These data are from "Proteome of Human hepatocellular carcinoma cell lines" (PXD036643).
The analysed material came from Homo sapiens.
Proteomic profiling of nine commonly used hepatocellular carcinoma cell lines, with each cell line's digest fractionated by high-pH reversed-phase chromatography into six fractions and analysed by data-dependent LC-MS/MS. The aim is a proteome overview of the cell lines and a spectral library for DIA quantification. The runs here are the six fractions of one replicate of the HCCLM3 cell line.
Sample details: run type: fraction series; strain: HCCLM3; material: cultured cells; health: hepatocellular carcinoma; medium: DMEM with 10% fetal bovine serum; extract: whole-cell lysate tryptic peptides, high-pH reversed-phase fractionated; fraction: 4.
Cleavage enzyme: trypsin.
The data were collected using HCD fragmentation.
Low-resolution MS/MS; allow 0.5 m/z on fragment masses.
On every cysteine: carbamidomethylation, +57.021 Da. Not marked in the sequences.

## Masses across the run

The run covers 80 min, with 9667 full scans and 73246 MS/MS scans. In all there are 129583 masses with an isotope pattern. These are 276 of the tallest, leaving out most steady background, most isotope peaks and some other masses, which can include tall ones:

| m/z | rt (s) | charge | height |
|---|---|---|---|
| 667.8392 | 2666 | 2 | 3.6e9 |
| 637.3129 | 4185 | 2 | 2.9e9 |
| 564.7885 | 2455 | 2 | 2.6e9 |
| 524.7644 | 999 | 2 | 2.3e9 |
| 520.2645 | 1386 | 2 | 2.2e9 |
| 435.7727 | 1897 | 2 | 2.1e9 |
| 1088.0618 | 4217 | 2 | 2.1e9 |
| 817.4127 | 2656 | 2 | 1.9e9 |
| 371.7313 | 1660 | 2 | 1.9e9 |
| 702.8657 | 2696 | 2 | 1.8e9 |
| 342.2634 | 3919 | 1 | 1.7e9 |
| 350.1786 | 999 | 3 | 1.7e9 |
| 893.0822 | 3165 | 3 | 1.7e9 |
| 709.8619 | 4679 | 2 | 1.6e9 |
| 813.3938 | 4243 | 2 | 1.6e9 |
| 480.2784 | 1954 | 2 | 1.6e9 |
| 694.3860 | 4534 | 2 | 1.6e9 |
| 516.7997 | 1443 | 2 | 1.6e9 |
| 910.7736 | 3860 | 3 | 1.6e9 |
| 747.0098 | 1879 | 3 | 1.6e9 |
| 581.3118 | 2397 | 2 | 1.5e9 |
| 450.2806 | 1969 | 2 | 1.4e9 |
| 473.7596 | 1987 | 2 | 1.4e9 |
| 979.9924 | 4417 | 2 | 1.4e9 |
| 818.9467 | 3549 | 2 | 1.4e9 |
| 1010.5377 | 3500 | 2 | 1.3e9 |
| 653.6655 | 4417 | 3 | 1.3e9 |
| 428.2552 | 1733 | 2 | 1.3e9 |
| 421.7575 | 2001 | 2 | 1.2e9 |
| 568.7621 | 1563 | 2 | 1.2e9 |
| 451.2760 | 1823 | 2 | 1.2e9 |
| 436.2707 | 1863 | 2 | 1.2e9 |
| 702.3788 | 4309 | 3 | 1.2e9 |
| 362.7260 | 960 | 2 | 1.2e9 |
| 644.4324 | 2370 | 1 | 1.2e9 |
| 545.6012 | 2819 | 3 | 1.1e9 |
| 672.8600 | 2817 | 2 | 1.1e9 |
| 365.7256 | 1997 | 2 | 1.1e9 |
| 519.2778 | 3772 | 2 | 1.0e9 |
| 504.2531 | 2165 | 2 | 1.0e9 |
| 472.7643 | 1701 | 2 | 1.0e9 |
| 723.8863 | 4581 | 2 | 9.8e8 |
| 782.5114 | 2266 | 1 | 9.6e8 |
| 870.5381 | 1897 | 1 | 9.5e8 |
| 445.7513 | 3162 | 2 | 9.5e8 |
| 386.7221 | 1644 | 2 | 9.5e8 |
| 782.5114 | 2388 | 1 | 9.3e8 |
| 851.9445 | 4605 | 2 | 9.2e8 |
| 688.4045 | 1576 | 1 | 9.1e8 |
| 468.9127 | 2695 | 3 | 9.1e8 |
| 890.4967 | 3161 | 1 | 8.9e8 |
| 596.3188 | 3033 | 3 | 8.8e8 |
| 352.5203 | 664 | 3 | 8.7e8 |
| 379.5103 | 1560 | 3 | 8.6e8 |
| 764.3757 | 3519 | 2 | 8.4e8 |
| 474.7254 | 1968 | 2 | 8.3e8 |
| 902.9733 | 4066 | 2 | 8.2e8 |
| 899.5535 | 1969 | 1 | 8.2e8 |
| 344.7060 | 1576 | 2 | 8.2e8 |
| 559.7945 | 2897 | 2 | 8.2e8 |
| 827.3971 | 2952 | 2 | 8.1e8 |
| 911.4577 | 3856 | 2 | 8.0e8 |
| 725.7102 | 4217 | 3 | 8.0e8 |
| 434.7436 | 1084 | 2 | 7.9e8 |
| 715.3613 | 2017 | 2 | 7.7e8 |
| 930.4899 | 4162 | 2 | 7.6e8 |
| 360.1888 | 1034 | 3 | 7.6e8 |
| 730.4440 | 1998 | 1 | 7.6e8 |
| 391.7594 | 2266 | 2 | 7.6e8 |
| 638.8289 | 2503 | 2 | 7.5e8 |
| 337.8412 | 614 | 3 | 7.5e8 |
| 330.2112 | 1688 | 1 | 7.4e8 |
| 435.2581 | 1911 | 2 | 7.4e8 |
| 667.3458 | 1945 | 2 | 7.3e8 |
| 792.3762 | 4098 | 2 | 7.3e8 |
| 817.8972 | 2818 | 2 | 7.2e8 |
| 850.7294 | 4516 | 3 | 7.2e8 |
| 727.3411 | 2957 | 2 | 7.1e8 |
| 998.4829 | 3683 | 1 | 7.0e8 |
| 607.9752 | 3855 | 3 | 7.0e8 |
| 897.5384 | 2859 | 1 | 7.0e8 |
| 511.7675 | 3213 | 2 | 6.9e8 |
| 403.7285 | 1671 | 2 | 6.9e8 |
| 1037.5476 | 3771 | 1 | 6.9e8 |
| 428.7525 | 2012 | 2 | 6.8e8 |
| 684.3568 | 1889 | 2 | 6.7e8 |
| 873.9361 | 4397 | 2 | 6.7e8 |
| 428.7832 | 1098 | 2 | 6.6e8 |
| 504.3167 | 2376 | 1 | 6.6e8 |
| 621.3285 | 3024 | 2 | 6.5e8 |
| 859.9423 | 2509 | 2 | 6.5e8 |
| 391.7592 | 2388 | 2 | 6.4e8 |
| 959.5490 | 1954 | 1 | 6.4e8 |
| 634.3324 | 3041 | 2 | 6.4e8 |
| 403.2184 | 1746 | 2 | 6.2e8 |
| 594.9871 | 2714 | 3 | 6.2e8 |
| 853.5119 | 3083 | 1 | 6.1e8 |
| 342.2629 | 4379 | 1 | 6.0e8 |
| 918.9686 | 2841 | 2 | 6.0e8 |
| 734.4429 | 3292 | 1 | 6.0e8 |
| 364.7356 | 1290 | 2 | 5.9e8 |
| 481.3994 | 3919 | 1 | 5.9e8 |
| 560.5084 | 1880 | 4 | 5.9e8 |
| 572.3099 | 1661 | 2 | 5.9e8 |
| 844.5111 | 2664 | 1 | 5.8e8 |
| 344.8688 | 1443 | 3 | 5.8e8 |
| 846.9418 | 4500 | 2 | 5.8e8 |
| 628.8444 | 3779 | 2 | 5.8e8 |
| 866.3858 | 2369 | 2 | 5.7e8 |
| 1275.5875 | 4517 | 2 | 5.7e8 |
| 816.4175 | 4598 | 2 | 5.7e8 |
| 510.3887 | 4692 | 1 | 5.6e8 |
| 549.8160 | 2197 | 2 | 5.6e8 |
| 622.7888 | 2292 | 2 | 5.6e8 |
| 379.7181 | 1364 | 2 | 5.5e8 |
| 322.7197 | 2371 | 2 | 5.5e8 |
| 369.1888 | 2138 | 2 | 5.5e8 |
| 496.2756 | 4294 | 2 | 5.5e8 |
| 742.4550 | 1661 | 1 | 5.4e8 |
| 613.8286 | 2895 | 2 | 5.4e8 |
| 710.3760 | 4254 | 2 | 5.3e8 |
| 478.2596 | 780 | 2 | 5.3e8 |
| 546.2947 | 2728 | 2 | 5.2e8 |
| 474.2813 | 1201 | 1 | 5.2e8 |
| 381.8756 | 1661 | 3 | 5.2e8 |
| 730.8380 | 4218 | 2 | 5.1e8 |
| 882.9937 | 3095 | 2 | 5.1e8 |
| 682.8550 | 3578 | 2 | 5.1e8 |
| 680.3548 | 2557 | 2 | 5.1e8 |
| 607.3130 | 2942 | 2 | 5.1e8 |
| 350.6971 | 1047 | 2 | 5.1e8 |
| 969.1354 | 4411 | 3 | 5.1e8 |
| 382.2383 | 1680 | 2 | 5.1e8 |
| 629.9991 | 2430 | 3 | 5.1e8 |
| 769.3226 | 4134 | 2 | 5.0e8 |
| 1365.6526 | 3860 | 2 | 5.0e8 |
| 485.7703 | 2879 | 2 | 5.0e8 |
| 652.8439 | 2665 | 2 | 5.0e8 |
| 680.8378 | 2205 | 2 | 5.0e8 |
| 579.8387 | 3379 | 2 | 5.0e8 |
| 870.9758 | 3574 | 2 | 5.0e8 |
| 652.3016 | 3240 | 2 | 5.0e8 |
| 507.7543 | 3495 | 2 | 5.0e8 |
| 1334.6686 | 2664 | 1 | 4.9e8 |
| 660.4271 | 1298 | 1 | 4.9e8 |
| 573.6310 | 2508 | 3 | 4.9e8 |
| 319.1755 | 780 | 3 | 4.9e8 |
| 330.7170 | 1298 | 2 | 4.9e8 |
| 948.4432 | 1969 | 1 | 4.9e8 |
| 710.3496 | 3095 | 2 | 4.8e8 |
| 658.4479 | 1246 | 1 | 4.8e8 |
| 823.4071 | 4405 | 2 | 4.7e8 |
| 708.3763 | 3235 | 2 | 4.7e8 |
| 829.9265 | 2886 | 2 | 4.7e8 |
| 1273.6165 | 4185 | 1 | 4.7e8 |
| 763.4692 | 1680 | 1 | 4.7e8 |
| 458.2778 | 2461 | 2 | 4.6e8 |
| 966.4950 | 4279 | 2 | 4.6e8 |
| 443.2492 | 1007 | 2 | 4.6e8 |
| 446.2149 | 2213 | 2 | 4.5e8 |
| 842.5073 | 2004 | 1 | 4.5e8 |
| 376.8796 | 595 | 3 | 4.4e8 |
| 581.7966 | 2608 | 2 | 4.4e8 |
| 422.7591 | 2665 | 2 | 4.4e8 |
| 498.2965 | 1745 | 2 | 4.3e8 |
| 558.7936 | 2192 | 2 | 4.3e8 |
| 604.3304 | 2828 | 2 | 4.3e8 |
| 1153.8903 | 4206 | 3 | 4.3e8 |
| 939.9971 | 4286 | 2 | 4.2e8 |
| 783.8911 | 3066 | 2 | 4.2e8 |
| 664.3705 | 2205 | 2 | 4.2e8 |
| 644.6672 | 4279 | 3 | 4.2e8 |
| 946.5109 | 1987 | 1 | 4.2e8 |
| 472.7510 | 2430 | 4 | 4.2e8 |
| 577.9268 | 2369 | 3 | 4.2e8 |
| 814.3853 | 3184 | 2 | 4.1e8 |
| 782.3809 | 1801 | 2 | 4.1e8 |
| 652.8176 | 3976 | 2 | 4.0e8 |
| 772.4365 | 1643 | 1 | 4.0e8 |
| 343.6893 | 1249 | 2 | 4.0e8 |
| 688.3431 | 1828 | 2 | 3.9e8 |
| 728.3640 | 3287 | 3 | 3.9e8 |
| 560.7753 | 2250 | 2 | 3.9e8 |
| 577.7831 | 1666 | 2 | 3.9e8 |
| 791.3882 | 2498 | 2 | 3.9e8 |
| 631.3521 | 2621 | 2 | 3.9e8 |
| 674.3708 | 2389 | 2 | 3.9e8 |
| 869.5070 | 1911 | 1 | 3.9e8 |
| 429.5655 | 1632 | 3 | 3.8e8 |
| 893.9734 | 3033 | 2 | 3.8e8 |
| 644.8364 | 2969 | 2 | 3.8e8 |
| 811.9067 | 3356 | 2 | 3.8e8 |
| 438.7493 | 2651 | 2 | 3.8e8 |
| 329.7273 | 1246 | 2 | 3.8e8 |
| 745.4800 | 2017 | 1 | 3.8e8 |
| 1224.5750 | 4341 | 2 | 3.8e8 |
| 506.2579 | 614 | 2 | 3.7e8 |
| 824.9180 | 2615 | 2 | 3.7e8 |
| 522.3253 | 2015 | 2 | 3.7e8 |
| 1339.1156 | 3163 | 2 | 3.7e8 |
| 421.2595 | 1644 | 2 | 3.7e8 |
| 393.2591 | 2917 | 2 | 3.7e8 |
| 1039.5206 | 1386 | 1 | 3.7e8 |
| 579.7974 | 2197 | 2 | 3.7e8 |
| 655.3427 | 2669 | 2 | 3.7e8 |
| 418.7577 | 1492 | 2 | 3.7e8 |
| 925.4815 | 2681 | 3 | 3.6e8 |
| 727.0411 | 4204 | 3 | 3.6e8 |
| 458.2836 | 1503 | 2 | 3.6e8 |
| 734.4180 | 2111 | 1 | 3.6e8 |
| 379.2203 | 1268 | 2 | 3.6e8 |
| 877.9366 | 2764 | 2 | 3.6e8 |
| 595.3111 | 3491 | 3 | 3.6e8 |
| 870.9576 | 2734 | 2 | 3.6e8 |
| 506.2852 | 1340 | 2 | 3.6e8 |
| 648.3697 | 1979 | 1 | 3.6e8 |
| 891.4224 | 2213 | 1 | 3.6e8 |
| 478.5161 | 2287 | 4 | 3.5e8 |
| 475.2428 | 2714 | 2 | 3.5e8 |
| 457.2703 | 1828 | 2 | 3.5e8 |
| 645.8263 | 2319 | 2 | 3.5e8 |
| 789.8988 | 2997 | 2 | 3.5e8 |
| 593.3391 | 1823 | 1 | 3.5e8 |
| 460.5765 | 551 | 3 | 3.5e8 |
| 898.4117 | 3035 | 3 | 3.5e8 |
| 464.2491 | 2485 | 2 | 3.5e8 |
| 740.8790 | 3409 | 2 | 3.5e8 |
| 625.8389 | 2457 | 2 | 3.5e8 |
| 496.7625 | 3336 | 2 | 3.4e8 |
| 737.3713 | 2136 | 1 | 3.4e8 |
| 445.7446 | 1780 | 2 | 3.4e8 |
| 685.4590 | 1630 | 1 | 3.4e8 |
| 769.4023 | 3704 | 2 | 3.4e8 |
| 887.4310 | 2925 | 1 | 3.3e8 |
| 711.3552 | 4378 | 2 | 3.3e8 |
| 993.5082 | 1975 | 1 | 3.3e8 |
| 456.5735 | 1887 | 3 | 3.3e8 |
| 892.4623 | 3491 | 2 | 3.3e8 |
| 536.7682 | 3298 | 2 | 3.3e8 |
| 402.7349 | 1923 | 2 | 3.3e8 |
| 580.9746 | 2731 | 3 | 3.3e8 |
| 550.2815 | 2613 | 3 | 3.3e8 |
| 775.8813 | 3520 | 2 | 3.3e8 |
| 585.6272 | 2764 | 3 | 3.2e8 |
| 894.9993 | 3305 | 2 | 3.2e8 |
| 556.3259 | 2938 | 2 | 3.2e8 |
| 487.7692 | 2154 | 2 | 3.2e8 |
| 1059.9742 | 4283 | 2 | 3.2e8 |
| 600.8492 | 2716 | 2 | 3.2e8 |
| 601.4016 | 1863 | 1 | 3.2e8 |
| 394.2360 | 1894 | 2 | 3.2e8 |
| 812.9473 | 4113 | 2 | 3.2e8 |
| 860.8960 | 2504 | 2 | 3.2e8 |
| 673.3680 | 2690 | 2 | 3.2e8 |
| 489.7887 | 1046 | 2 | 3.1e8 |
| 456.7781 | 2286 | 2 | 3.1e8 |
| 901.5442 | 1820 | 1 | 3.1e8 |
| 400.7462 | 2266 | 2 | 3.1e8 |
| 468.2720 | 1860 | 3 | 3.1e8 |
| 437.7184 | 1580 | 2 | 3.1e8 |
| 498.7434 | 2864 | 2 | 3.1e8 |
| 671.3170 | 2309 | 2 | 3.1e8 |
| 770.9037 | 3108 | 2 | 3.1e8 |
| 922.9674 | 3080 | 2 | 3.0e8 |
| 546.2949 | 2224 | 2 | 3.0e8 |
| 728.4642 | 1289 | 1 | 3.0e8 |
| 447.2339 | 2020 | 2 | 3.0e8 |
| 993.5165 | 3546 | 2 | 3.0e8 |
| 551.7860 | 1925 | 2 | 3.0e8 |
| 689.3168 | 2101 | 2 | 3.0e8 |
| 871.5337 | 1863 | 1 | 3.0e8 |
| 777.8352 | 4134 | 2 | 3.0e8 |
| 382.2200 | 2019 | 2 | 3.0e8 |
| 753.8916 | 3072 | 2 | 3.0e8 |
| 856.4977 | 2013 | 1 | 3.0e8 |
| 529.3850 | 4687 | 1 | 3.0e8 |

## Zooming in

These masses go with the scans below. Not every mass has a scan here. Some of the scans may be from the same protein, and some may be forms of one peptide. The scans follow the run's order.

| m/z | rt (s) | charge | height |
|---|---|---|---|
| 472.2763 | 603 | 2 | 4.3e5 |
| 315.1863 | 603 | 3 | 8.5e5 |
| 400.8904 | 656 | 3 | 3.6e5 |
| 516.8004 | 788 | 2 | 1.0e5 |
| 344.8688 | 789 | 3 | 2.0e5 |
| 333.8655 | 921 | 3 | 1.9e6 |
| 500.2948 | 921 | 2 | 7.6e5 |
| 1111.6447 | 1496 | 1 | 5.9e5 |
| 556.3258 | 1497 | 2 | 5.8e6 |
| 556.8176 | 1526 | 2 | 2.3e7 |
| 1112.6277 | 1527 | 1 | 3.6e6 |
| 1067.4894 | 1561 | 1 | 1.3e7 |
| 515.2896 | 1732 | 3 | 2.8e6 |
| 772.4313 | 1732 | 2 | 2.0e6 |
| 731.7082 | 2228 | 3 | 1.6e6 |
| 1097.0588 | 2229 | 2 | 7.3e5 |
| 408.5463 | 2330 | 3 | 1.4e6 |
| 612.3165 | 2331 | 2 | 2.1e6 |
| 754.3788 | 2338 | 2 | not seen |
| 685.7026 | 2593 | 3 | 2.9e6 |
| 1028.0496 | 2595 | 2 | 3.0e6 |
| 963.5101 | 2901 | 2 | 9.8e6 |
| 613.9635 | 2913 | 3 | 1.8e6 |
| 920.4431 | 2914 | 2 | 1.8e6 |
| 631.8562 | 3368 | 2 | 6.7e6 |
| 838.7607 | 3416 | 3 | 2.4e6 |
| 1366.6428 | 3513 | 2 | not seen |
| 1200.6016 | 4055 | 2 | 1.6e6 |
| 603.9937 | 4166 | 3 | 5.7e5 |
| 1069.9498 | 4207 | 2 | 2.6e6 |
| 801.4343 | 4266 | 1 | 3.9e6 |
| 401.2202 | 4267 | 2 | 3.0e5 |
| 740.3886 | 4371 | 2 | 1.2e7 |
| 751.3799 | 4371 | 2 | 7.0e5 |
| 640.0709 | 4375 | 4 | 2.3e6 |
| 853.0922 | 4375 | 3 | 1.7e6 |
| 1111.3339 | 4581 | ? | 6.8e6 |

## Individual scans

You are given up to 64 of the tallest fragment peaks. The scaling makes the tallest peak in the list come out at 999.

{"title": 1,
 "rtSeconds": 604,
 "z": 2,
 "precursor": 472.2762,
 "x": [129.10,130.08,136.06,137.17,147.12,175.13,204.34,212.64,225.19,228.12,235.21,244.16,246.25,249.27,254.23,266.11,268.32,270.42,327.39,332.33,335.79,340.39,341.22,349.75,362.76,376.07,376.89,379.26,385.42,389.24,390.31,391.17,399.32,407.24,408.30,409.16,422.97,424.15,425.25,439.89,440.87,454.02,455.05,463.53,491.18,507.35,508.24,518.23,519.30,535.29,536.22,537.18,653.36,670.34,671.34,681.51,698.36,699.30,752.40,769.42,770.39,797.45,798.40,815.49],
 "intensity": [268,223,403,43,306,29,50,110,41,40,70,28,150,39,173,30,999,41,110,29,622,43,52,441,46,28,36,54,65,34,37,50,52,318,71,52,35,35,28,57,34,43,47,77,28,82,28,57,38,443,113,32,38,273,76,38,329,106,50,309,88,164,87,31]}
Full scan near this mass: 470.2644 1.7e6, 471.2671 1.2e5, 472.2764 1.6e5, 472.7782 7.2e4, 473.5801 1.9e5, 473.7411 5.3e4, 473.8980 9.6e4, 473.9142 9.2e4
Best hit: RLHQYVK (confidence 0.99)
From: Nuclear pore complex protein Nup214 (NUP214, P35658)
Peak annotations:
129.10 → a1 or y1-H2O
136.06 → imm. Y
147.12 → y1
228.12 → y2-H2O
246.25 → y2
268.32 → b4++
349.75 → b5++
379.26 → a3
389.24 → b3-H2O
390.31 → b3-NH3
407.24 → b3
408.30 → b3 13C
507.35 → a4
518.23 → b4-NH3
535.29 → b4
536.22 → b4 13C
670.34 → a5
698.36 → b5
699.30 → b5 13C
797.45 → b6
798.40 → b6 13C

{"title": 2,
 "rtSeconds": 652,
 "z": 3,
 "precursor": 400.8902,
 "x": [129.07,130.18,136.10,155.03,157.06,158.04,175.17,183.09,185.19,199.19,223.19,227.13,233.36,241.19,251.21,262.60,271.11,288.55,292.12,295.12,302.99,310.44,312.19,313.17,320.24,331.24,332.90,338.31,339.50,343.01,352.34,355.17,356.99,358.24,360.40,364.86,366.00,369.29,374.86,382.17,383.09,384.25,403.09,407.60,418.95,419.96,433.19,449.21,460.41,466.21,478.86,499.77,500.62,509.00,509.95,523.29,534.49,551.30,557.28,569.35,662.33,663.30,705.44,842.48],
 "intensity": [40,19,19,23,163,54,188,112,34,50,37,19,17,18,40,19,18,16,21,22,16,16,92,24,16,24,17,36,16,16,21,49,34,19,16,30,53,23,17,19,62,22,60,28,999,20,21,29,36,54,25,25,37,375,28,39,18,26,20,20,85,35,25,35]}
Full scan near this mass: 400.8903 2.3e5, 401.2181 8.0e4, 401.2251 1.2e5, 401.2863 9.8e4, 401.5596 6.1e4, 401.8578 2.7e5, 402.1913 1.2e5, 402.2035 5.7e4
Best hit: SPPTRPVPGHR (confidence 0.99)
From: Protein sprouty homolog 1 (SPRY1, O43609)
Peak annotations:
157.06 → a2 or y1-H2O
175.17 → y1
295.12 → y2-NH3
312.19 → y2
369.29 → y3
383.09 → b4
384.25 → b4 13C
449.21 → y4-NH3
460.41 → y8++
466.21 → y4
509.00 → y9++
557.28 → y10++
662.33 → y6
663.30 → y6 13C

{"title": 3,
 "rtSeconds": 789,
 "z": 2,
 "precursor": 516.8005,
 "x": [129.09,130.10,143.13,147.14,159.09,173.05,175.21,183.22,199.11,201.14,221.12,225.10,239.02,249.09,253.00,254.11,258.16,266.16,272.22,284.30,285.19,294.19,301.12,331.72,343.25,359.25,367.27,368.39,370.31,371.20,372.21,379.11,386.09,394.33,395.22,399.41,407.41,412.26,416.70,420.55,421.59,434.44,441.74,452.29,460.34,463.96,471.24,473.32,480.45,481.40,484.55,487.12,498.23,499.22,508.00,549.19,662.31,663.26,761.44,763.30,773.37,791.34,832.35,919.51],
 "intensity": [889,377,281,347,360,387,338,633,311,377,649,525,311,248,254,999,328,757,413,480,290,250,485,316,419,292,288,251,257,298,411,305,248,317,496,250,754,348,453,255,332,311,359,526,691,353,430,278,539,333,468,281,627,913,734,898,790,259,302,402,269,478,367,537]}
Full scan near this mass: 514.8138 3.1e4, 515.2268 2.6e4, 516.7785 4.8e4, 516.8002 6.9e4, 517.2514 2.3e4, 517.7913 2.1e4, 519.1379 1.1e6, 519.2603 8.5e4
Best hit: LSAVLHQHK (confidence 0.99)
From: Cytoplasmic dynein 2 heavy chain 1 (DYNC2H1, Q8NCM8)
Peak annotations:
129.09 → y1-H2O
147.14 → y1
173.05 → a2
201.14 → b2
266.16 → y2-H2O
272.22 → b3
284.30 → y2
331.72 → y5++
371.20 → b4
412.26 → y3
460.34 → y8++
508.00 → prec-H2O++
549.19 → y4
662.31 → y5
663.26 → y5 13C
761.44 → y6
832.35 → y7
919.51 → y8

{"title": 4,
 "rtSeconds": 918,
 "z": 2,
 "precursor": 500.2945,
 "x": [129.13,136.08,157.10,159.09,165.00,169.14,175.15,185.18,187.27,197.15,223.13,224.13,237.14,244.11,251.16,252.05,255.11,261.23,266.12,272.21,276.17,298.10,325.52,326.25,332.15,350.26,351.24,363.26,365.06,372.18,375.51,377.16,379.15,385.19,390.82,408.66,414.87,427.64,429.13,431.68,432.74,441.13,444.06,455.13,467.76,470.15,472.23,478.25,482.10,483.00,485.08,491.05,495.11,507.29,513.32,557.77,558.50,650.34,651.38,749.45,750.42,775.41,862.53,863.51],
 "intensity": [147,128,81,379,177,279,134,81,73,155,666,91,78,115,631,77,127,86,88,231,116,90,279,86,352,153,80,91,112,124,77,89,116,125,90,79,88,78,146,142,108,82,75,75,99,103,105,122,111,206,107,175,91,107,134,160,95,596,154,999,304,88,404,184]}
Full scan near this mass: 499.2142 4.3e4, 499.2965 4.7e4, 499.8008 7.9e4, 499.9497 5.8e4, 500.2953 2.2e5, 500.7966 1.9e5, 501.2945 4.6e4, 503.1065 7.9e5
Best hit: HLVHQIPR (confidence 0.99)
From: Midasin (MDN1, Q9NU22)
Peak annotations:
157.10 → y1-H2O
175.15 → y1
223.13 → a2
251.16 → b2
255.11 → y2-NH3
272.21 → y2
332.15 → b3-H2O
350.26 → b3
375.51 → y6++
385.19 → y3
513.32 → y4
650.34 → y5
651.38 → y5 13C
749.45 → y6
750.42 → y6 13C
862.53 → y7
863.51 → y7 13C

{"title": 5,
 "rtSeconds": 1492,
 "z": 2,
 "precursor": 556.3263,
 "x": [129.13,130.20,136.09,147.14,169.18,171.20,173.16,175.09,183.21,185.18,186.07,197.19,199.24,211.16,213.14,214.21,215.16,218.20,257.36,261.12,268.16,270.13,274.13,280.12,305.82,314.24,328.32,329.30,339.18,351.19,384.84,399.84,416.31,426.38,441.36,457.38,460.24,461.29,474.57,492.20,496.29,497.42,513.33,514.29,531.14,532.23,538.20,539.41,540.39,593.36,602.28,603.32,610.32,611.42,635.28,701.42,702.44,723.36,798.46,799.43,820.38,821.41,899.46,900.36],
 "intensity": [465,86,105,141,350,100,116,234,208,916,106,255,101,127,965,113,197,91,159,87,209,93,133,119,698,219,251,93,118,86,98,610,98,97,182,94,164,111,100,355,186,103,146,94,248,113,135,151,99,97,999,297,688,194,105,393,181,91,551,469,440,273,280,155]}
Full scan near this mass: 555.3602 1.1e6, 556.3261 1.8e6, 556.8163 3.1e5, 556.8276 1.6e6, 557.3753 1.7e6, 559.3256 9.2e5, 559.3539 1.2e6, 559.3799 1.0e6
Best hit: VLTPVAANQAK (confidence 0.99)
From: Nuclear pore complex protein Nup214 (NUP214, P35658)
Peak annotations:
129.13 → y1-H2O
147.14 → y1
185.18 → a2
213.14 → b2
218.20 → y2
314.24 → b3
351.19 → y7++
399.84 → y8++
460.24 → y4
531.14 → y5
532.23 → y5 13C
602.28 → y6
603.32 → y6 13C
701.42 → y7
702.44 → y7 13C
798.46 → y8
899.46 → y9
900.36 → y9 13C

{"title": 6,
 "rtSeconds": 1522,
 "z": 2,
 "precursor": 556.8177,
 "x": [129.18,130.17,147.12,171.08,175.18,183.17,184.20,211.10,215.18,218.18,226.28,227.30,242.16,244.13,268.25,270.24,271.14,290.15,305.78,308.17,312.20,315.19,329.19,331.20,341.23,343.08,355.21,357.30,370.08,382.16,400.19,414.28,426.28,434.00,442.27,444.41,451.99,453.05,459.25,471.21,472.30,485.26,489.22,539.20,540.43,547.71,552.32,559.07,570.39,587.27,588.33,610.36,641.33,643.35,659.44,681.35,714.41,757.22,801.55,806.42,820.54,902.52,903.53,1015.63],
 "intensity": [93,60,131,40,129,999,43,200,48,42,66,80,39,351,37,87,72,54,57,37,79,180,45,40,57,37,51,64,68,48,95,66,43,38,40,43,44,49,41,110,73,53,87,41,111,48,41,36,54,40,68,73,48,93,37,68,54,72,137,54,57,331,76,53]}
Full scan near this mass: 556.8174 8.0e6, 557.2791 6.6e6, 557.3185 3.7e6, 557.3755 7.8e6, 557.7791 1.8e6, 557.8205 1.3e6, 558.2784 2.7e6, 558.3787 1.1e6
Best hit: PITSASAAVAPK (confidence 0.99)
From: Cytochrome P450 4F11 (CYP4F11, Q9HBI6)
Peak annotations:
129.18 → y1-H2O
147.12 → y1
183.17 → a2
211.10 → b2
244.13 → y2
312.20 → b3
315.19 → y3
414.28 → y4
442.27 → a5
485.26 → y5
610.36 → b7-H2O
643.35 → y7
681.35 → b8-H2O
714.41 → y8
801.55 → y9
902.52 → y10
903.53 → y10 13C
1015.63 → y11

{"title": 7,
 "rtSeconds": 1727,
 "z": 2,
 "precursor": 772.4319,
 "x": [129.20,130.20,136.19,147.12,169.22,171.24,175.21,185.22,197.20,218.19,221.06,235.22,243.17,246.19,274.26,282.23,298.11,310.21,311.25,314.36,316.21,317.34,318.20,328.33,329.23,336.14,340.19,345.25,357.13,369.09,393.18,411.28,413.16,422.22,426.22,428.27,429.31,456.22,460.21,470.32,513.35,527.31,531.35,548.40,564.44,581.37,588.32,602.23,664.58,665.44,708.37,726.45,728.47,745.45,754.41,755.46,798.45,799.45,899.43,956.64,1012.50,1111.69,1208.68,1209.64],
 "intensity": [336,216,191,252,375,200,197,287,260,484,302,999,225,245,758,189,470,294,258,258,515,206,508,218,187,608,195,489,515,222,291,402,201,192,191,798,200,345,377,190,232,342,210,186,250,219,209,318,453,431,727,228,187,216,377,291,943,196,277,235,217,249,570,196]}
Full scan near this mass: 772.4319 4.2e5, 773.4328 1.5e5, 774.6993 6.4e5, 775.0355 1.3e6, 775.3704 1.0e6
Relative to scan 5, this peptide measures about 432.21 Da heavier. Shared peaks include scan 5's y1, y2, y4, y5, y6, y8 and y9.
Best hit: TPHPVLTPVAANQAK (confidence 0.99)
From: Nuclear pore complex protein Nup214 (NUP214, P35658)
Peak annotations:
147.12 → y1
218.19 → y2
318.20 → b3-H2O
336.14 → b3
422.22 → b8++
460.21 → y4
513.35 → y5-H2O
531.35 → y5
602.23 → y6
728.47 → b7-H2O
798.45 → y8
799.45 → y8 13C
899.43 → y9
1012.50 → y10
1111.69 → y11
1208.68 → y12
1209.64 → y12 13C

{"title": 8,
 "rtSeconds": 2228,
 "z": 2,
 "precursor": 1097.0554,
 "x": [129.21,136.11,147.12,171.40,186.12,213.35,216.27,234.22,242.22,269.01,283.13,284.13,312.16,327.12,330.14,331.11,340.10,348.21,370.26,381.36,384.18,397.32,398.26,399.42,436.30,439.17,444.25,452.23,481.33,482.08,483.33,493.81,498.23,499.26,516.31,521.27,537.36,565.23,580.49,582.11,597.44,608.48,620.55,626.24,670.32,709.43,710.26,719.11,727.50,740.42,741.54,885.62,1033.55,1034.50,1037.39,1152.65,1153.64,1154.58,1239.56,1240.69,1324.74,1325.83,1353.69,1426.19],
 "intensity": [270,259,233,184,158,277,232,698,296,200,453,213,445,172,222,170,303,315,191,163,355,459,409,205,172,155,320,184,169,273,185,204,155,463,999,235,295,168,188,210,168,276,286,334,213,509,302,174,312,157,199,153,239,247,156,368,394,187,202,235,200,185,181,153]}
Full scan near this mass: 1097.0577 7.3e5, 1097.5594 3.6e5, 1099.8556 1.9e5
Best hit: LQRPLTPGSSDSLTASANYSK (confidence 0.99)
From: Triple functional domain protein (TRIO, O75962)
Peak annotations:
129.21 → y1-H2O
136.11 → imm. Y
147.12 → y1
216.27 → y2-H2O
234.22 → y2
242.22 → b2
370.26 → a3
381.36 → b3-NH3
397.32 → y3
521.27 → y10++
565.23 → y5-NH3
580.49 → a5
608.48 → b5
620.55 → b12++
709.43 → b6
710.26 → b6 13C
727.50 → b14++
740.42 → y7
1152.65 → b11
1239.56 → b12
1324.74 → a13

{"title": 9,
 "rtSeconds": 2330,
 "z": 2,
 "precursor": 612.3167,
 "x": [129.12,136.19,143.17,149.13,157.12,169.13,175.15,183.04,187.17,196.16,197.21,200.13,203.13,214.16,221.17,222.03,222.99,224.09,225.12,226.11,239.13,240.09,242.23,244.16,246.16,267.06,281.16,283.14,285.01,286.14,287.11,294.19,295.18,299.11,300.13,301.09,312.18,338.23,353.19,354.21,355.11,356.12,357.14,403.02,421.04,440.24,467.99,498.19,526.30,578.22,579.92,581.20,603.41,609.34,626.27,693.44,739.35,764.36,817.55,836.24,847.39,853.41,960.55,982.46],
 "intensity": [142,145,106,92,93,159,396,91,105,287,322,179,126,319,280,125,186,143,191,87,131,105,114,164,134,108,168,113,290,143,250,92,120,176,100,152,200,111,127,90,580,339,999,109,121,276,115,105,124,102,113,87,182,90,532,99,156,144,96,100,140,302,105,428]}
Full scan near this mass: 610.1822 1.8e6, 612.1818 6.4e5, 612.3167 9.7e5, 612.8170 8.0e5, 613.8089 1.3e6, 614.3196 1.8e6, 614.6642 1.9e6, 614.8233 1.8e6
Best hit: QLENIWQHR (confidence 0.99)
From: Triple functional domain protein (TRIO, O75962)
Peak annotations:
157.12 → y1-H2O
175.15 → y1
214.16 → a2
225.12 → b2-NH3
242.23 → b2
294.19 → y2-H2O
295.18 → y2-NH3
312.18 → y2
353.19 → b3-H2O
440.24 → y3
603.41 → prec-H2O++
626.27 → y4
739.35 → y5
853.41 → y6
982.46 → y7

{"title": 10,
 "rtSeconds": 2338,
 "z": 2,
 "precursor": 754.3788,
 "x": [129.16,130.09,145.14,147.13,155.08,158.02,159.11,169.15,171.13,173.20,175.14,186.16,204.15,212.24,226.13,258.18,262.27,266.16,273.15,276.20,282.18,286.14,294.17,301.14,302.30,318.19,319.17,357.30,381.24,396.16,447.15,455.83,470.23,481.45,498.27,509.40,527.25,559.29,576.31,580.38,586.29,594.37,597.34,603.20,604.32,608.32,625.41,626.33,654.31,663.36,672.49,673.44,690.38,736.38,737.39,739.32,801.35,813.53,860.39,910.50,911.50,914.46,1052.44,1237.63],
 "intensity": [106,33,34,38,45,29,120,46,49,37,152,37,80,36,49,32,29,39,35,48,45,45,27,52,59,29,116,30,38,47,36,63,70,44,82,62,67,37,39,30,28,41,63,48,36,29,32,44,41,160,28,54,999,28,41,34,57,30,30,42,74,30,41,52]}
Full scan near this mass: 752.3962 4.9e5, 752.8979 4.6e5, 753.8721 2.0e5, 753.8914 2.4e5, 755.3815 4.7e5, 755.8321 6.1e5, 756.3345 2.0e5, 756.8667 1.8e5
Best hit: DSTGHVGFIFKN[Deamidated]GK (confidence 0.98)
From: Syntenin-1 (SDCBP, O00560)
Peak annotations:
129.16 → y1-H2O
147.13 → y1
175.14 → a2
186.16 → y2-H2O
204.15 → y2
276.20 → a3
286.14 → b3-H2O
301.14 → y3-H2O
319.17 → y3
470.23 → a5
498.27 → b5
576.31 → y5-H2O
594.37 → y5
597.34 → b6
626.33 → a7
654.31 → b7
690.38 → y6-NH3
801.35 → b8
911.50 → y8
914.46 → b9

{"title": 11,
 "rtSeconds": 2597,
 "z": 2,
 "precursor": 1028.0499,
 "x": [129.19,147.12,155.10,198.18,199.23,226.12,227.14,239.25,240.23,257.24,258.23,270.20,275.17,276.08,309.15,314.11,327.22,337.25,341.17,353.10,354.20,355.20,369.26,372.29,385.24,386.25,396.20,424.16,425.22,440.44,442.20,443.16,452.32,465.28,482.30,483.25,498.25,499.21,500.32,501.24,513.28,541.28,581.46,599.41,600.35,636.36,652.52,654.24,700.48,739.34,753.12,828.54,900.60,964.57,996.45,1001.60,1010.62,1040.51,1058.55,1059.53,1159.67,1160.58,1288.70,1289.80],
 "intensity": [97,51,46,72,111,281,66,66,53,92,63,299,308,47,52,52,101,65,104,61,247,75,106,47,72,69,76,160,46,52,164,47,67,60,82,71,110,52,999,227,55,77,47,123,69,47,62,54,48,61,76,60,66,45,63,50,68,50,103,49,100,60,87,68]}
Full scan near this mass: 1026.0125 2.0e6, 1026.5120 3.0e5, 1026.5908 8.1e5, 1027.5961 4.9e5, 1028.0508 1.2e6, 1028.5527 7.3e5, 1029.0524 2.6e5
Best hit: LLN[Deamidated]GPGDVETGTSITVPQKK (confidence 0.95)
From: Putative divalent cation/proton antiporter TMEM165 (TMEM165, Q9HC07)
Peak annotations:
129.19 → y1-H2O
147.12 → y1
199.23 → a2
227.14 → b2
257.24 → y2-H2O
275.17 → y2
314.11 → a3
385.24 → y3-H2O
482.30 → y4-H2O
500.32 → y4
501.24 → y4 13C
581.46 → y5-H2O
599.41 → y5
700.48 → y6
739.34 → a8
900.60 → y8
1001.60 → y9
1058.55 → y10
1059.53 → y10 13C
1159.67 → y11
1160.58 → y11 13C
1288.70 → y12
1289.80 → y12 13C

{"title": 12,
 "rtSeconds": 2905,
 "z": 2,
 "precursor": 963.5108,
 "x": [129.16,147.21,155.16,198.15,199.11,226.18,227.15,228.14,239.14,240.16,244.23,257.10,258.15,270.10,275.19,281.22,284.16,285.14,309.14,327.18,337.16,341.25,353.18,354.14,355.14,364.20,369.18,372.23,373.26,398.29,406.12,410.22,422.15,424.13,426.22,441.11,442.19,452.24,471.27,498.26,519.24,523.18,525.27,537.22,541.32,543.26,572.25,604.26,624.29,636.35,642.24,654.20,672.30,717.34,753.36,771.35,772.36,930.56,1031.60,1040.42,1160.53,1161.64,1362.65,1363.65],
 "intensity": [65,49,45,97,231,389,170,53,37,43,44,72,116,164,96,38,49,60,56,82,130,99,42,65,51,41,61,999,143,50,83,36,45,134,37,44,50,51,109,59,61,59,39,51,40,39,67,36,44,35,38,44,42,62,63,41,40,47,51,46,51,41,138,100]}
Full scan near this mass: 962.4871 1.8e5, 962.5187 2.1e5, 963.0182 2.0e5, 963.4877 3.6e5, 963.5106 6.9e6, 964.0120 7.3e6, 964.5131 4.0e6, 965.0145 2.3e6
Best hit: LLNGPGDVETGTSITVPQK (confidence 0.99)
From: Putative divalent cation/proton antiporter TMEM165 (TMEM165, Q9HC07)
Peak annotations:
129.16 → y1-H2O
147.21 → y1
199.11 → a2
227.15 → b2
257.10 → y2-H2O
258.15 → y2-NH3
275.19 → y2
341.25 → b3
354.14 → y3-H2O
372.23 → y3
373.26 → y3 13C
398.29 → b4
471.27 → y4
572.25 → y5
930.56 → y9
1031.60 → y10
1160.53 → y11
1161.64 → y11 13C

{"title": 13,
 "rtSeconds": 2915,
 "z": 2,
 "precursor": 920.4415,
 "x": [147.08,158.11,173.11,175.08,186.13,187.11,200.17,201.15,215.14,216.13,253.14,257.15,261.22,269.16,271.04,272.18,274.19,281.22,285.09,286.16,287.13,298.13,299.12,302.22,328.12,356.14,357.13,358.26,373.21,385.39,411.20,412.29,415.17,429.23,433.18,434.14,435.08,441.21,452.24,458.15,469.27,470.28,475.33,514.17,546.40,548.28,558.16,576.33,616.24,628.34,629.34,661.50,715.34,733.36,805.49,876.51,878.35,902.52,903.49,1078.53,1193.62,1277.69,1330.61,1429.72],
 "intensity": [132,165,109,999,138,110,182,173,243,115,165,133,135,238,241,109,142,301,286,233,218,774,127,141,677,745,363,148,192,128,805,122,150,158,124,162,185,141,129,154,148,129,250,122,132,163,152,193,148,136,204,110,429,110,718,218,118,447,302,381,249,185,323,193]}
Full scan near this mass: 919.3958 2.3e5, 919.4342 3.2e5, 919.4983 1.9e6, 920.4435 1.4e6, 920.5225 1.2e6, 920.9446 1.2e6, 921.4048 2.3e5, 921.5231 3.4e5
Best hit: CHLVHDFTDAVIQER (confidence 0.99)
From: Cytochrome P450 4F11 (CYP4F11, Q9HBI6)
Peak annotations:
158.11 → y1-NH3
175.08 → y1
298.13 → b2
411.20 → b3
412.29 → b3 13C
415.17 → y3-NH3
629.34 → b5-H2O
715.34 → y6
1078.53 → y9
1193.62 → y10
1330.61 → y11
1429.72 → y12

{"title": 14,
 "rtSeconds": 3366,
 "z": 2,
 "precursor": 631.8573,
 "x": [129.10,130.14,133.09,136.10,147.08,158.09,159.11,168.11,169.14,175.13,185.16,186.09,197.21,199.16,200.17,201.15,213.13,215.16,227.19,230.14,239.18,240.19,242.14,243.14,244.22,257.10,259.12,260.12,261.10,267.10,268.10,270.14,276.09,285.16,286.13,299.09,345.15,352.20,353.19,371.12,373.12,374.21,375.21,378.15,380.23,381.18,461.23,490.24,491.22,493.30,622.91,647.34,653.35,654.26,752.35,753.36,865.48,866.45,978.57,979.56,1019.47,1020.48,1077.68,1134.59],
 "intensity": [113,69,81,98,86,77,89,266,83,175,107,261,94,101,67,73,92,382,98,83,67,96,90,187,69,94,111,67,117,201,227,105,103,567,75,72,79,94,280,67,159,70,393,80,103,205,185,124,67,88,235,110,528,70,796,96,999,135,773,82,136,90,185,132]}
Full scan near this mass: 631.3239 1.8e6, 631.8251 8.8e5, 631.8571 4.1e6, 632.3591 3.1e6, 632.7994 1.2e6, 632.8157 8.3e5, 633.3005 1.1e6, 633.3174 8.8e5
Best hit: QGVILVYDVTR (confidence 0.99)
From: Ras-related protein Rab-18 (RAB18, Q9NP72)
Peak annotations:
136.10 → imm. Y
168.11 → b2-H2O
175.13 → y1
186.09 → b2
257.10 → a3
259.12 → y2-NH3
267.10 → b3-H2O
268.10 → b3-NH3
276.09 → y2
285.16 → b3
375.21 → y3
380.23 → b4-H2O
381.18 → b4-NH3
490.24 → y4
493.30 → b5-H2O
622.91 → prec-H2O++
653.35 → y5
654.26 → y5 13C
752.35 → y6
753.36 → y6 13C
865.48 → y7
866.45 → y7 13C
978.57 → y8
979.56 → y8 13C
1077.68 → y9
1134.59 → y10

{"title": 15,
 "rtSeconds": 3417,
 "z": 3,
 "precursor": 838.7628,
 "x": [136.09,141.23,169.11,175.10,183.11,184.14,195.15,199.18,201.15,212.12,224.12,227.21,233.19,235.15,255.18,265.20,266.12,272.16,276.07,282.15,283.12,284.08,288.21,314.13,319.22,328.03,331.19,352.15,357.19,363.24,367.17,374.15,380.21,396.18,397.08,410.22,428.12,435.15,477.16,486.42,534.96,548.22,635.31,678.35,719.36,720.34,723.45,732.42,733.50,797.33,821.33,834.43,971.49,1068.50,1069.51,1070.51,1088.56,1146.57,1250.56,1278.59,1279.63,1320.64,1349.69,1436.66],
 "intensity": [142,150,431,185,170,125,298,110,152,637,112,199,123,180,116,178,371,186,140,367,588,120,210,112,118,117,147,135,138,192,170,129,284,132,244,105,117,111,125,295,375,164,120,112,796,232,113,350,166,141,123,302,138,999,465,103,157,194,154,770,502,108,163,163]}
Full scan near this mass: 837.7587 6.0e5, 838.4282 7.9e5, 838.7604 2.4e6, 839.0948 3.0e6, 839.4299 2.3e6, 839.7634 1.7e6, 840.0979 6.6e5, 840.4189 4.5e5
Best hit: NPANPAILSEASAPIPHDGNLYPR (confidence 0.99)
From: Syntenin-1 (SDCBP, O00560)
Peak annotations:
136.09 → imm. Y
175.10 → y1
195.15 → b2-NH3
199.18 → b4++
212.12 → b2
255.18 → a3 or y2-NH3
265.20 → b3-H2O
266.12 → b3-NH3
272.16 → y2
283.12 → b3
380.21 → b4-NH3
397.08 → b4
435.15 → y3
477.16 → b5-NH3
486.42 → y8++
534.96 → y9++
548.22 → y4 or b6-NH3
678.35 → b7
719.36 → y6
720.34 → y6 13C
834.43 → y7
971.49 → y8
1068.50 → y9
1069.51 → y9 13C
1278.59 → y11
1279.63 → y11 13C
1349.69 → y12
1436.66 → y13

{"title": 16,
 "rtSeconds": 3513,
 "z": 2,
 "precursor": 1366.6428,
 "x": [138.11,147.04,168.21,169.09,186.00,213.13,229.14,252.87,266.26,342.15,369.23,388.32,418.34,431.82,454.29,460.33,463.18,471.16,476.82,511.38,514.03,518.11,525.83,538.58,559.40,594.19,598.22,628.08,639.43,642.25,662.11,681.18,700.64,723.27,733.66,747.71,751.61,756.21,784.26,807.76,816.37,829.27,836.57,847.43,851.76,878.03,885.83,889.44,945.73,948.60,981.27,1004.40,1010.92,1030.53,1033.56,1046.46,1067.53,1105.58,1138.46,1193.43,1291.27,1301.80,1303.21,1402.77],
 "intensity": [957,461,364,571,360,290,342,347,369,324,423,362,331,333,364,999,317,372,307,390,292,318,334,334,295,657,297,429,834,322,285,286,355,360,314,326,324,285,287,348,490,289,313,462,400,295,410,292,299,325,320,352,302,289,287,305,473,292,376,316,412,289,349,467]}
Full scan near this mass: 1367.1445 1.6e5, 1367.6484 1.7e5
Best hit: ADVNAQSSTGNTALTYACAGGYVDVVK (confidence 0.90)
From: Ankyrin repeat domain-containing protein 17 (ANKRD17, O75179)
Peak annotations:
147.04 → y1
169.09 → b2-H2O
460.33 → y4
471.16 → b5
559.40 → y5
756.21 → b8-NH3
836.57 → y8
889.44 → y9-H2O
1067.53 → y10
1138.46 → y11
1301.80 → y12
1402.77 → y13

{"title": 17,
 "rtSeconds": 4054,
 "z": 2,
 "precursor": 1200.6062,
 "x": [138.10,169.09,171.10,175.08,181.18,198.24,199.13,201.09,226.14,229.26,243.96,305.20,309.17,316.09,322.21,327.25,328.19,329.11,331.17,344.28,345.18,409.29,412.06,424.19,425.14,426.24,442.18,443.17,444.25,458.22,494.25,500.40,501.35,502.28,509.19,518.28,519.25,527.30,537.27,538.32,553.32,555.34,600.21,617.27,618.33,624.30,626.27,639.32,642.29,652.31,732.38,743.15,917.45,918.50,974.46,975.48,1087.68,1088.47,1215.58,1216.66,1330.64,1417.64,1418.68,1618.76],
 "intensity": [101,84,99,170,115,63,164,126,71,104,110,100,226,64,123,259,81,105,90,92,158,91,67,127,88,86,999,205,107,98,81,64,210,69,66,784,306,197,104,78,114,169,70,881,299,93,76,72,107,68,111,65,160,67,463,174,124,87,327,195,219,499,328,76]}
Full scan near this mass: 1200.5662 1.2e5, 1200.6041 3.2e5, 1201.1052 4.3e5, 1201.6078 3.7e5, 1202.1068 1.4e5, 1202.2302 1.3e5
Best hit: VEPTQDISISDQLGGQDVPVFR (confidence 0.99)
From: Major facilitator superfamily domain-containing protein 12 (MFSD12, Q6NUT3)
Peak annotations:
175.08 → y1
201.09 → a2
229.26 → b2
305.20 → y2-NH3
322.21 → y2
409.29 → b4-H2O
500.40 → y4-H2O
518.28 → y4
519.25 → y4 13C
527.30 → a5
537.27 → b5-H2O
555.34 → b5
617.27 → y5
618.33 → y5 13C
642.29 → a6
652.31 → b6-H2O
732.38 → y6
917.45 → y8
918.50 → y8 13C
974.46 → y9
975.48 → y9 13C
1087.68 → y10
1215.58 → y11
1216.66 → y11 13C
1330.64 → y12
1417.64 → y13
1418.68 → y13 13C

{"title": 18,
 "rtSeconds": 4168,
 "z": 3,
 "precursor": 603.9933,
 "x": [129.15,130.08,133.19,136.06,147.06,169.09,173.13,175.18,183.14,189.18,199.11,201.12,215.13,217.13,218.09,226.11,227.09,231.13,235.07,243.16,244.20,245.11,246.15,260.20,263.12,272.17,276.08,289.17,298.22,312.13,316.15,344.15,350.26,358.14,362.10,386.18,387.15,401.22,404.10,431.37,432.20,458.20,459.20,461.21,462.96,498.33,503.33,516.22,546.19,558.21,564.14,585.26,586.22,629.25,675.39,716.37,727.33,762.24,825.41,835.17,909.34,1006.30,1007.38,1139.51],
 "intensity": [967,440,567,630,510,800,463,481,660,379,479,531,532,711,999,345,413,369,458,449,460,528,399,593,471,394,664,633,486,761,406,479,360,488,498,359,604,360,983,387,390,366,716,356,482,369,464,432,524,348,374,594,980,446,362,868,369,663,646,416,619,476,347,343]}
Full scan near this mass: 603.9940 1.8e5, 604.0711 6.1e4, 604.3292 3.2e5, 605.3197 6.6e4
Best hit: IEADEAPVVAVLGSGGGLR (confidence 0.99)
From: Cytosolic phospholipase A2 gamma (PLA2G4C, Q9UP65)
Peak annotations:
175.18 → y1
215.13 → a2
243.16 → b2
459.20 → y5
462.96 → b9++
498.33 → b10++
546.19 → y6
558.21 → b5
629.25 → b6
716.37 → y8
762.24 → b17++
825.41 → b8

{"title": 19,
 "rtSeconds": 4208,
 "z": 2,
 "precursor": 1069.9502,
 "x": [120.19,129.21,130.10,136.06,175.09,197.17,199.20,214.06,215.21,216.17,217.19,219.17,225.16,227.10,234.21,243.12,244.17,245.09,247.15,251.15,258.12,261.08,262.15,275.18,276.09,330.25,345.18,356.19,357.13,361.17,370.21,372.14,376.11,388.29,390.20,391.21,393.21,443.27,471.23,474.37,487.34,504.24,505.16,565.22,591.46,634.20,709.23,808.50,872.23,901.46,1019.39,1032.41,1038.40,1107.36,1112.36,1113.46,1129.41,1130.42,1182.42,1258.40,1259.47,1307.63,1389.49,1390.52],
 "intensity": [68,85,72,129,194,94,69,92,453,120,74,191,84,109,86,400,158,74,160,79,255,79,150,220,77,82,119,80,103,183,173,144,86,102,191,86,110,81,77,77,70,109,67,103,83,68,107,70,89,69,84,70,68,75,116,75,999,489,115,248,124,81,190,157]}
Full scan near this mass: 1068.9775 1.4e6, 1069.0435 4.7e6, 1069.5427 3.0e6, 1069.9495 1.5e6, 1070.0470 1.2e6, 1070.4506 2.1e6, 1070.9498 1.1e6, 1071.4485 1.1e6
Best hit: EIFVNFMEPCYGSCTER (confidence 0.99)
From: Nuclear pore complex protein Nup214 (NUP214, P35658)
Peak annotations:
120.19 → imm. F
136.06 → imm. Y
175.09 → y1
215.21 → a2
225.16 → b2-H2O
243.12 → b2
372.14 → b3-H2O
390.20 → b3
471.23 → b4-H2O
565.22 → y4
634.20 → y5-H2O
709.23 → y6
872.23 → y7
1032.41 → y8
1107.36 → b9
1112.36 → y9-NH3
1113.46 → y9-NH3 13C
1129.41 → y9
1130.42 → y9 13C
1258.40 → y10
1259.47 → y10 13C
1389.49 → y11
1390.52 → y11 13C

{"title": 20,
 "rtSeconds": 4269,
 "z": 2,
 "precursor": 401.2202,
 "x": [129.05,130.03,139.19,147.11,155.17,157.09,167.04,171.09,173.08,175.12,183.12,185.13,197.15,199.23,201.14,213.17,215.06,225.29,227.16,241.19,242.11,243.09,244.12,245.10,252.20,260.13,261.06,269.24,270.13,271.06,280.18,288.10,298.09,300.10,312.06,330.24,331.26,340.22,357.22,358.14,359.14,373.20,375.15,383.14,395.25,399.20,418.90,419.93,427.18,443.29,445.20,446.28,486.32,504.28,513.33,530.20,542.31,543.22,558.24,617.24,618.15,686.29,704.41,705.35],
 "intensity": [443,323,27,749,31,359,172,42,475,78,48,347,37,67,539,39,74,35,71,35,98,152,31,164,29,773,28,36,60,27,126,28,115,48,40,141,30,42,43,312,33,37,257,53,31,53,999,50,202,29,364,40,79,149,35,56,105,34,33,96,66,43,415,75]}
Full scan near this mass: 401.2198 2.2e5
Best hit: PSLEDLK (confidence 0.99)
From: Syntenin-1 (SDCBP, O00560) (or a close relative)
Peak annotations:
129.05 → y1-H2O
147.11 → y1
157.09 → a2
167.04 → b2-H2O
185.13 → b2
242.11 → y2-H2O
243.09 → y2-NH3
260.13 → y2
270.13 → a3
280.18 → b3-H2O
298.09 → b3
357.22 → y3-H2O
375.15 → y3
427.18 → b4
486.32 → y4-H2O
504.28 → y4
542.31 → b5
543.22 → b5 13C
617.24 → y5
686.29 → y6-H2O
704.41 → y6
705.35 → y6 13C

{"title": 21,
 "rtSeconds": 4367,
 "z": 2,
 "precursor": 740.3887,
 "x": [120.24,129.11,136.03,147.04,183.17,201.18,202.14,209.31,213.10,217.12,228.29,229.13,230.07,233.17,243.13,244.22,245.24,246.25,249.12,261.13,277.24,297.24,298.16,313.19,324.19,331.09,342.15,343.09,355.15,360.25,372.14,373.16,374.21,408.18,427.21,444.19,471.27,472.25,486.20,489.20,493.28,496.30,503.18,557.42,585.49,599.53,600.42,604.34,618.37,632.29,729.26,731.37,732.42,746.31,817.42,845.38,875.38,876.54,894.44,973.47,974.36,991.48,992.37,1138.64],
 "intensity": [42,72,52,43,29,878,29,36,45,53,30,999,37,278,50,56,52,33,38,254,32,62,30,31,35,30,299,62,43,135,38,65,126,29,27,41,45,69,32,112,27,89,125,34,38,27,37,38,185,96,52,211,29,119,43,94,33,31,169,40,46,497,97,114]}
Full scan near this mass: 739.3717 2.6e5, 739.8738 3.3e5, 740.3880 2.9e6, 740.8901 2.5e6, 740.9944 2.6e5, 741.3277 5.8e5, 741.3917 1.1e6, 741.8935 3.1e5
Best hit: DILFPYIEENVK (confidence 0.99)
From: Enolase-phosphatase E1 (ENOPH1, Q9UHY7)
Peak annotations:
129.11 → y1-H2O
136.03 → imm. Y
147.04 → y1
201.18 → a2
229.13 → b2
324.19 → b3-H2O
342.15 → b3
360.25 → y3
489.20 → y4 or b4
496.30 → y8++
618.37 → y5
845.38 → b7-NH3
894.44 → y7
991.48 → y8
992.37 → y8 13C
1138.64 → y9

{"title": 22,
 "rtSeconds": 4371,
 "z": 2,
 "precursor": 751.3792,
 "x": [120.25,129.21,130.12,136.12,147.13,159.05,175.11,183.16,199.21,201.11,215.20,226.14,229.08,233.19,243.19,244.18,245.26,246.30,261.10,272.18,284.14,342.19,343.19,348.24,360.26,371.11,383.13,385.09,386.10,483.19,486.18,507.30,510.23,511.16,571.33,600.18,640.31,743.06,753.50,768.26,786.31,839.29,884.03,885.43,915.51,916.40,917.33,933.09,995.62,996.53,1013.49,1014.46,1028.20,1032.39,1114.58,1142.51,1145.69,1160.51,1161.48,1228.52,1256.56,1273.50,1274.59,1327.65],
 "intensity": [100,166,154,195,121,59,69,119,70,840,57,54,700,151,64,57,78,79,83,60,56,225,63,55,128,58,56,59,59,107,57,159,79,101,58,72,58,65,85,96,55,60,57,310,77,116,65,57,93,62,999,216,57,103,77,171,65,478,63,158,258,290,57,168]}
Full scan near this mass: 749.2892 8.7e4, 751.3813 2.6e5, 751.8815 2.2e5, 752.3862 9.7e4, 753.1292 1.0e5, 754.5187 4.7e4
Against scan 21, this peptide measures about 21.98 Da heavier. Shared peaks include that scan's b2, b3, y1 and y3. Moved by the same mass, divided by the ion's charge: that scan's y5 to 640.31, y7 to 916.40, y8 to 1013.49, y8++ to 507.30, y9 to 1160.51.
Best hit: DILFPYIEENVK with a sodium ion in place of a proton (+21.982 Da); the site is not settled (confidence 0.90)
From: Enolase-phosphatase E1 (ENOPH1, Q9UHY7)
Peak annotations:
120.25 → imm. F
136.12 → imm. Y
147.13 → y1
201.11 → a2
229.08 → b2
246.30 → y2
342.19 → b3
360.26 → y3
507.30 → y8++
511.16 → y4
640.31 → y5
753.50 → y6
916.40 → y7
917.33 → y7 13C
1013.49 → y8
1014.46 → y8 13C
1114.58 → a9
1142.51 → b9
1160.51 → y9
1161.48 → y9 13C
1228.52 → a10
1256.56 → b10
1273.50 → y10
1274.59 → y10 13C
1327.65 → a11

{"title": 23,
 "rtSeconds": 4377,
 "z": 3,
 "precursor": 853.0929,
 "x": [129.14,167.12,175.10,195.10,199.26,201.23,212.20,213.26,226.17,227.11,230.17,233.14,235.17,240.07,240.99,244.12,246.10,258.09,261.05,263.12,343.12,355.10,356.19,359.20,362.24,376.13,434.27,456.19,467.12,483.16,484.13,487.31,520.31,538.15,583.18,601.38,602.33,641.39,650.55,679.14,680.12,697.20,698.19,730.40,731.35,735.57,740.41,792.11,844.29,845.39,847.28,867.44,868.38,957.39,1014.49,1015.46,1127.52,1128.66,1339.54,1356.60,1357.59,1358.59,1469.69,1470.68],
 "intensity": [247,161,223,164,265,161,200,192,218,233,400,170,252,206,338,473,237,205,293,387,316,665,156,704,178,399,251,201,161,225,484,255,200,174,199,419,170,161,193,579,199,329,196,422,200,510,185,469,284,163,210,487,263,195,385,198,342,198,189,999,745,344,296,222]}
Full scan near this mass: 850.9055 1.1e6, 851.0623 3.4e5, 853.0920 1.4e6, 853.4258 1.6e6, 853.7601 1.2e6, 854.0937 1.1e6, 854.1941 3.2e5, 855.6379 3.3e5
Best hit: QENEVDFILLGGDLFHENKPSR (confidence 0.99)
From: Double-strand break repair protein MRE11 (MRE11, P49959)
Peak annotations:
175.10 → y1
230.17 → a2
240.07 → b2-H2O
244.12 → y4++ or y2-H2O
258.09 → b2
355.10 → b3-NH3
356.19 → b3-NH3 13C
359.20 → y3
434.27 → y7++ or y11+++
483.16 → b4-H2O
484.13 → b4-NH3
487.31 → y4
583.18 → b5-NH3
601.38 → y5
602.33 → y5 13C
641.39 → y11-H2O++
650.55 → y11++
679.14 → y12++
730.40 → y6
731.35 → y6 13C
735.57 → y13++
792.11 → y14++
844.29 → b7-H2O
845.39 → b7-H2O 13C
847.28 → prec-H2O+++
867.44 → y7
868.38 → y7 13C
957.39 → b8-H2O
1014.49 → y8
1015.46 → y8 13C
1127.52 → y9
1128.66 → y9 13C
1356.60 → y12
1357.59 → y12 13C
1469.69 → y13
1470.68 → y13 13C

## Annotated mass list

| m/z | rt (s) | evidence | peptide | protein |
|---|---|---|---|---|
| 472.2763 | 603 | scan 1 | RLHQYVK | NUP214 |
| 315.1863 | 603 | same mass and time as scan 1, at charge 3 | RLHQYVK | NUP214 |
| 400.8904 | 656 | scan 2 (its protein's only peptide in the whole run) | SPPTRPVPGHR | SPRY1 (rests on one peptide) |
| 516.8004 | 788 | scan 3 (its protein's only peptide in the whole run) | LSAVLHQHK | DYNC2H1 (rests on one peptide) |
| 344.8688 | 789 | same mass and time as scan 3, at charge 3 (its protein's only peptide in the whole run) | LSAVLHQHK | DYNC2H1 (rests on one peptide) |
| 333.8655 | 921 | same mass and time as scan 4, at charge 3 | HLVHQIPR | MDN1 |
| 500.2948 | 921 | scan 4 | HLVHQIPR | MDN1 |
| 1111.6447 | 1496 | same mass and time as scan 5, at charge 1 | VLTPVAANQAK | NUP214 |
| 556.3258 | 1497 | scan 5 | VLTPVAANQAK | NUP214 |
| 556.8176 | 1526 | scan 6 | PITSASAAVAPK | CYP4F11 |
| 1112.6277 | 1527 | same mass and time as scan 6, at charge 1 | PITSASAAVAPK | CYP4F11 |
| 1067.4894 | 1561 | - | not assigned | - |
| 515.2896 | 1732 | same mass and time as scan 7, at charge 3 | TPHPVLTPVAANQAK | NUP214 |
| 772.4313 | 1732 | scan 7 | TPHPVLTPVAANQAK | NUP214 |
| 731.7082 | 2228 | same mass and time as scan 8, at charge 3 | LQRPLTPGSSDSLTASANYSK | TRIO |
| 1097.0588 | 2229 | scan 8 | LQRPLTPGSSDSLTASANYSK | TRIO |
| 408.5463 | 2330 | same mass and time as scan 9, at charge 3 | QLENIWQHR | TRIO |
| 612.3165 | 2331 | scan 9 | QLENIWQHR | TRIO |
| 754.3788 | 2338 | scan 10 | DSTGHVGFIFKN[Deamidated]GK | SDCBP |
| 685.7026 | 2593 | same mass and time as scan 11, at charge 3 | LLN[Deamidated]GPGDVETGTSITVPQKK | TMEM165 |
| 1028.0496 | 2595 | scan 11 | LLN[Deamidated]GPGDVETGTSITVPQKK | TMEM165 |
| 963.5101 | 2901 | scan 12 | LLNGPGDVETGTSITVPQK | TMEM165 |
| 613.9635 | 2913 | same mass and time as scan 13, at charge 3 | CHLVHDFTDAVIQER | CYP4F11 |
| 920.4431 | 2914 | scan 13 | CHLVHDFTDAVIQER | CYP4F11 |
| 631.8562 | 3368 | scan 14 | QGVILVYDVTR | RAB18 |
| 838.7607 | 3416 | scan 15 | NPANPAILSEASAPIPHDGNLYPR | SDCBP |
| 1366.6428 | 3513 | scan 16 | ADVNAQSSTGNTALTYACAGGYVDVVK | ANKRD17 |
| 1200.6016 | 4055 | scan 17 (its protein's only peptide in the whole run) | VEPTQDISISDQLGGQDVPVFR | MFSD12 (rests on one peptide) |
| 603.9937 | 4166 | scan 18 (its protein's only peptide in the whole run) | IEADEAPVVAVLGSGGGLR | PLA2G4C (rests on one peptide) |
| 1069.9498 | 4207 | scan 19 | EIFVNFMEPCYGSCTER | NUP214 |
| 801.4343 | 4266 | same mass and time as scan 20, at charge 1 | PSLEDLK | SDCBP (or a close relative) |
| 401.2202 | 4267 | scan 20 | PSLEDLK | SDCBP (or a close relative) |
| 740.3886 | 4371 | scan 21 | DILFPYIEENVK | ENOPH1 |
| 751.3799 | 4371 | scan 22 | DILFPYIEENVK + a sodium ion in place of a proton (+21.982 Da) (site open) | ENOPH1 |
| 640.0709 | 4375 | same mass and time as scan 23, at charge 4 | QENEVDFILLGGDLFHENKPSR | MRE11 |
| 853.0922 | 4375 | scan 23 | QENEVDFILLGGDLFHENKPSR | MRE11 |
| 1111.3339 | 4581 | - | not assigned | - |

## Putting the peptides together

- Scans 1, 5, 7 and 19: 4 peptides of Nuclear pore complex protein Nup214 (NUP214, P35658). These scans cover residues 285-301, 816-822 and 1150-1164 of its 2090 residues.
- Scans 6 and 13: 2 peptides of Cytochrome P450 4F11 (CYP4F11, Q9HBI6). These scans cover residues 109-120 and 260-274 of its 524 residues.
- Scans 8 and 9: 2 peptides of Triple functional domain protein (TRIO, O75962). These scans cover residues 512-532 and 550-558 of its 3097 residues.
- Scans 10, 15 and 20: 3 peptides of Syntenin-1 (SDCBP, O00560). These scans cover residues 5-11, 25-48 and 204-217 of its 298 residues. 1 of the peptides could also come from a close relative.
- Scans 11 and 12: 2 peptides of Putative divalent cation/proton antiporter TMEM165 (TMEM165, Q9HC07). These scans cover residues 209-228 of its 324 residues.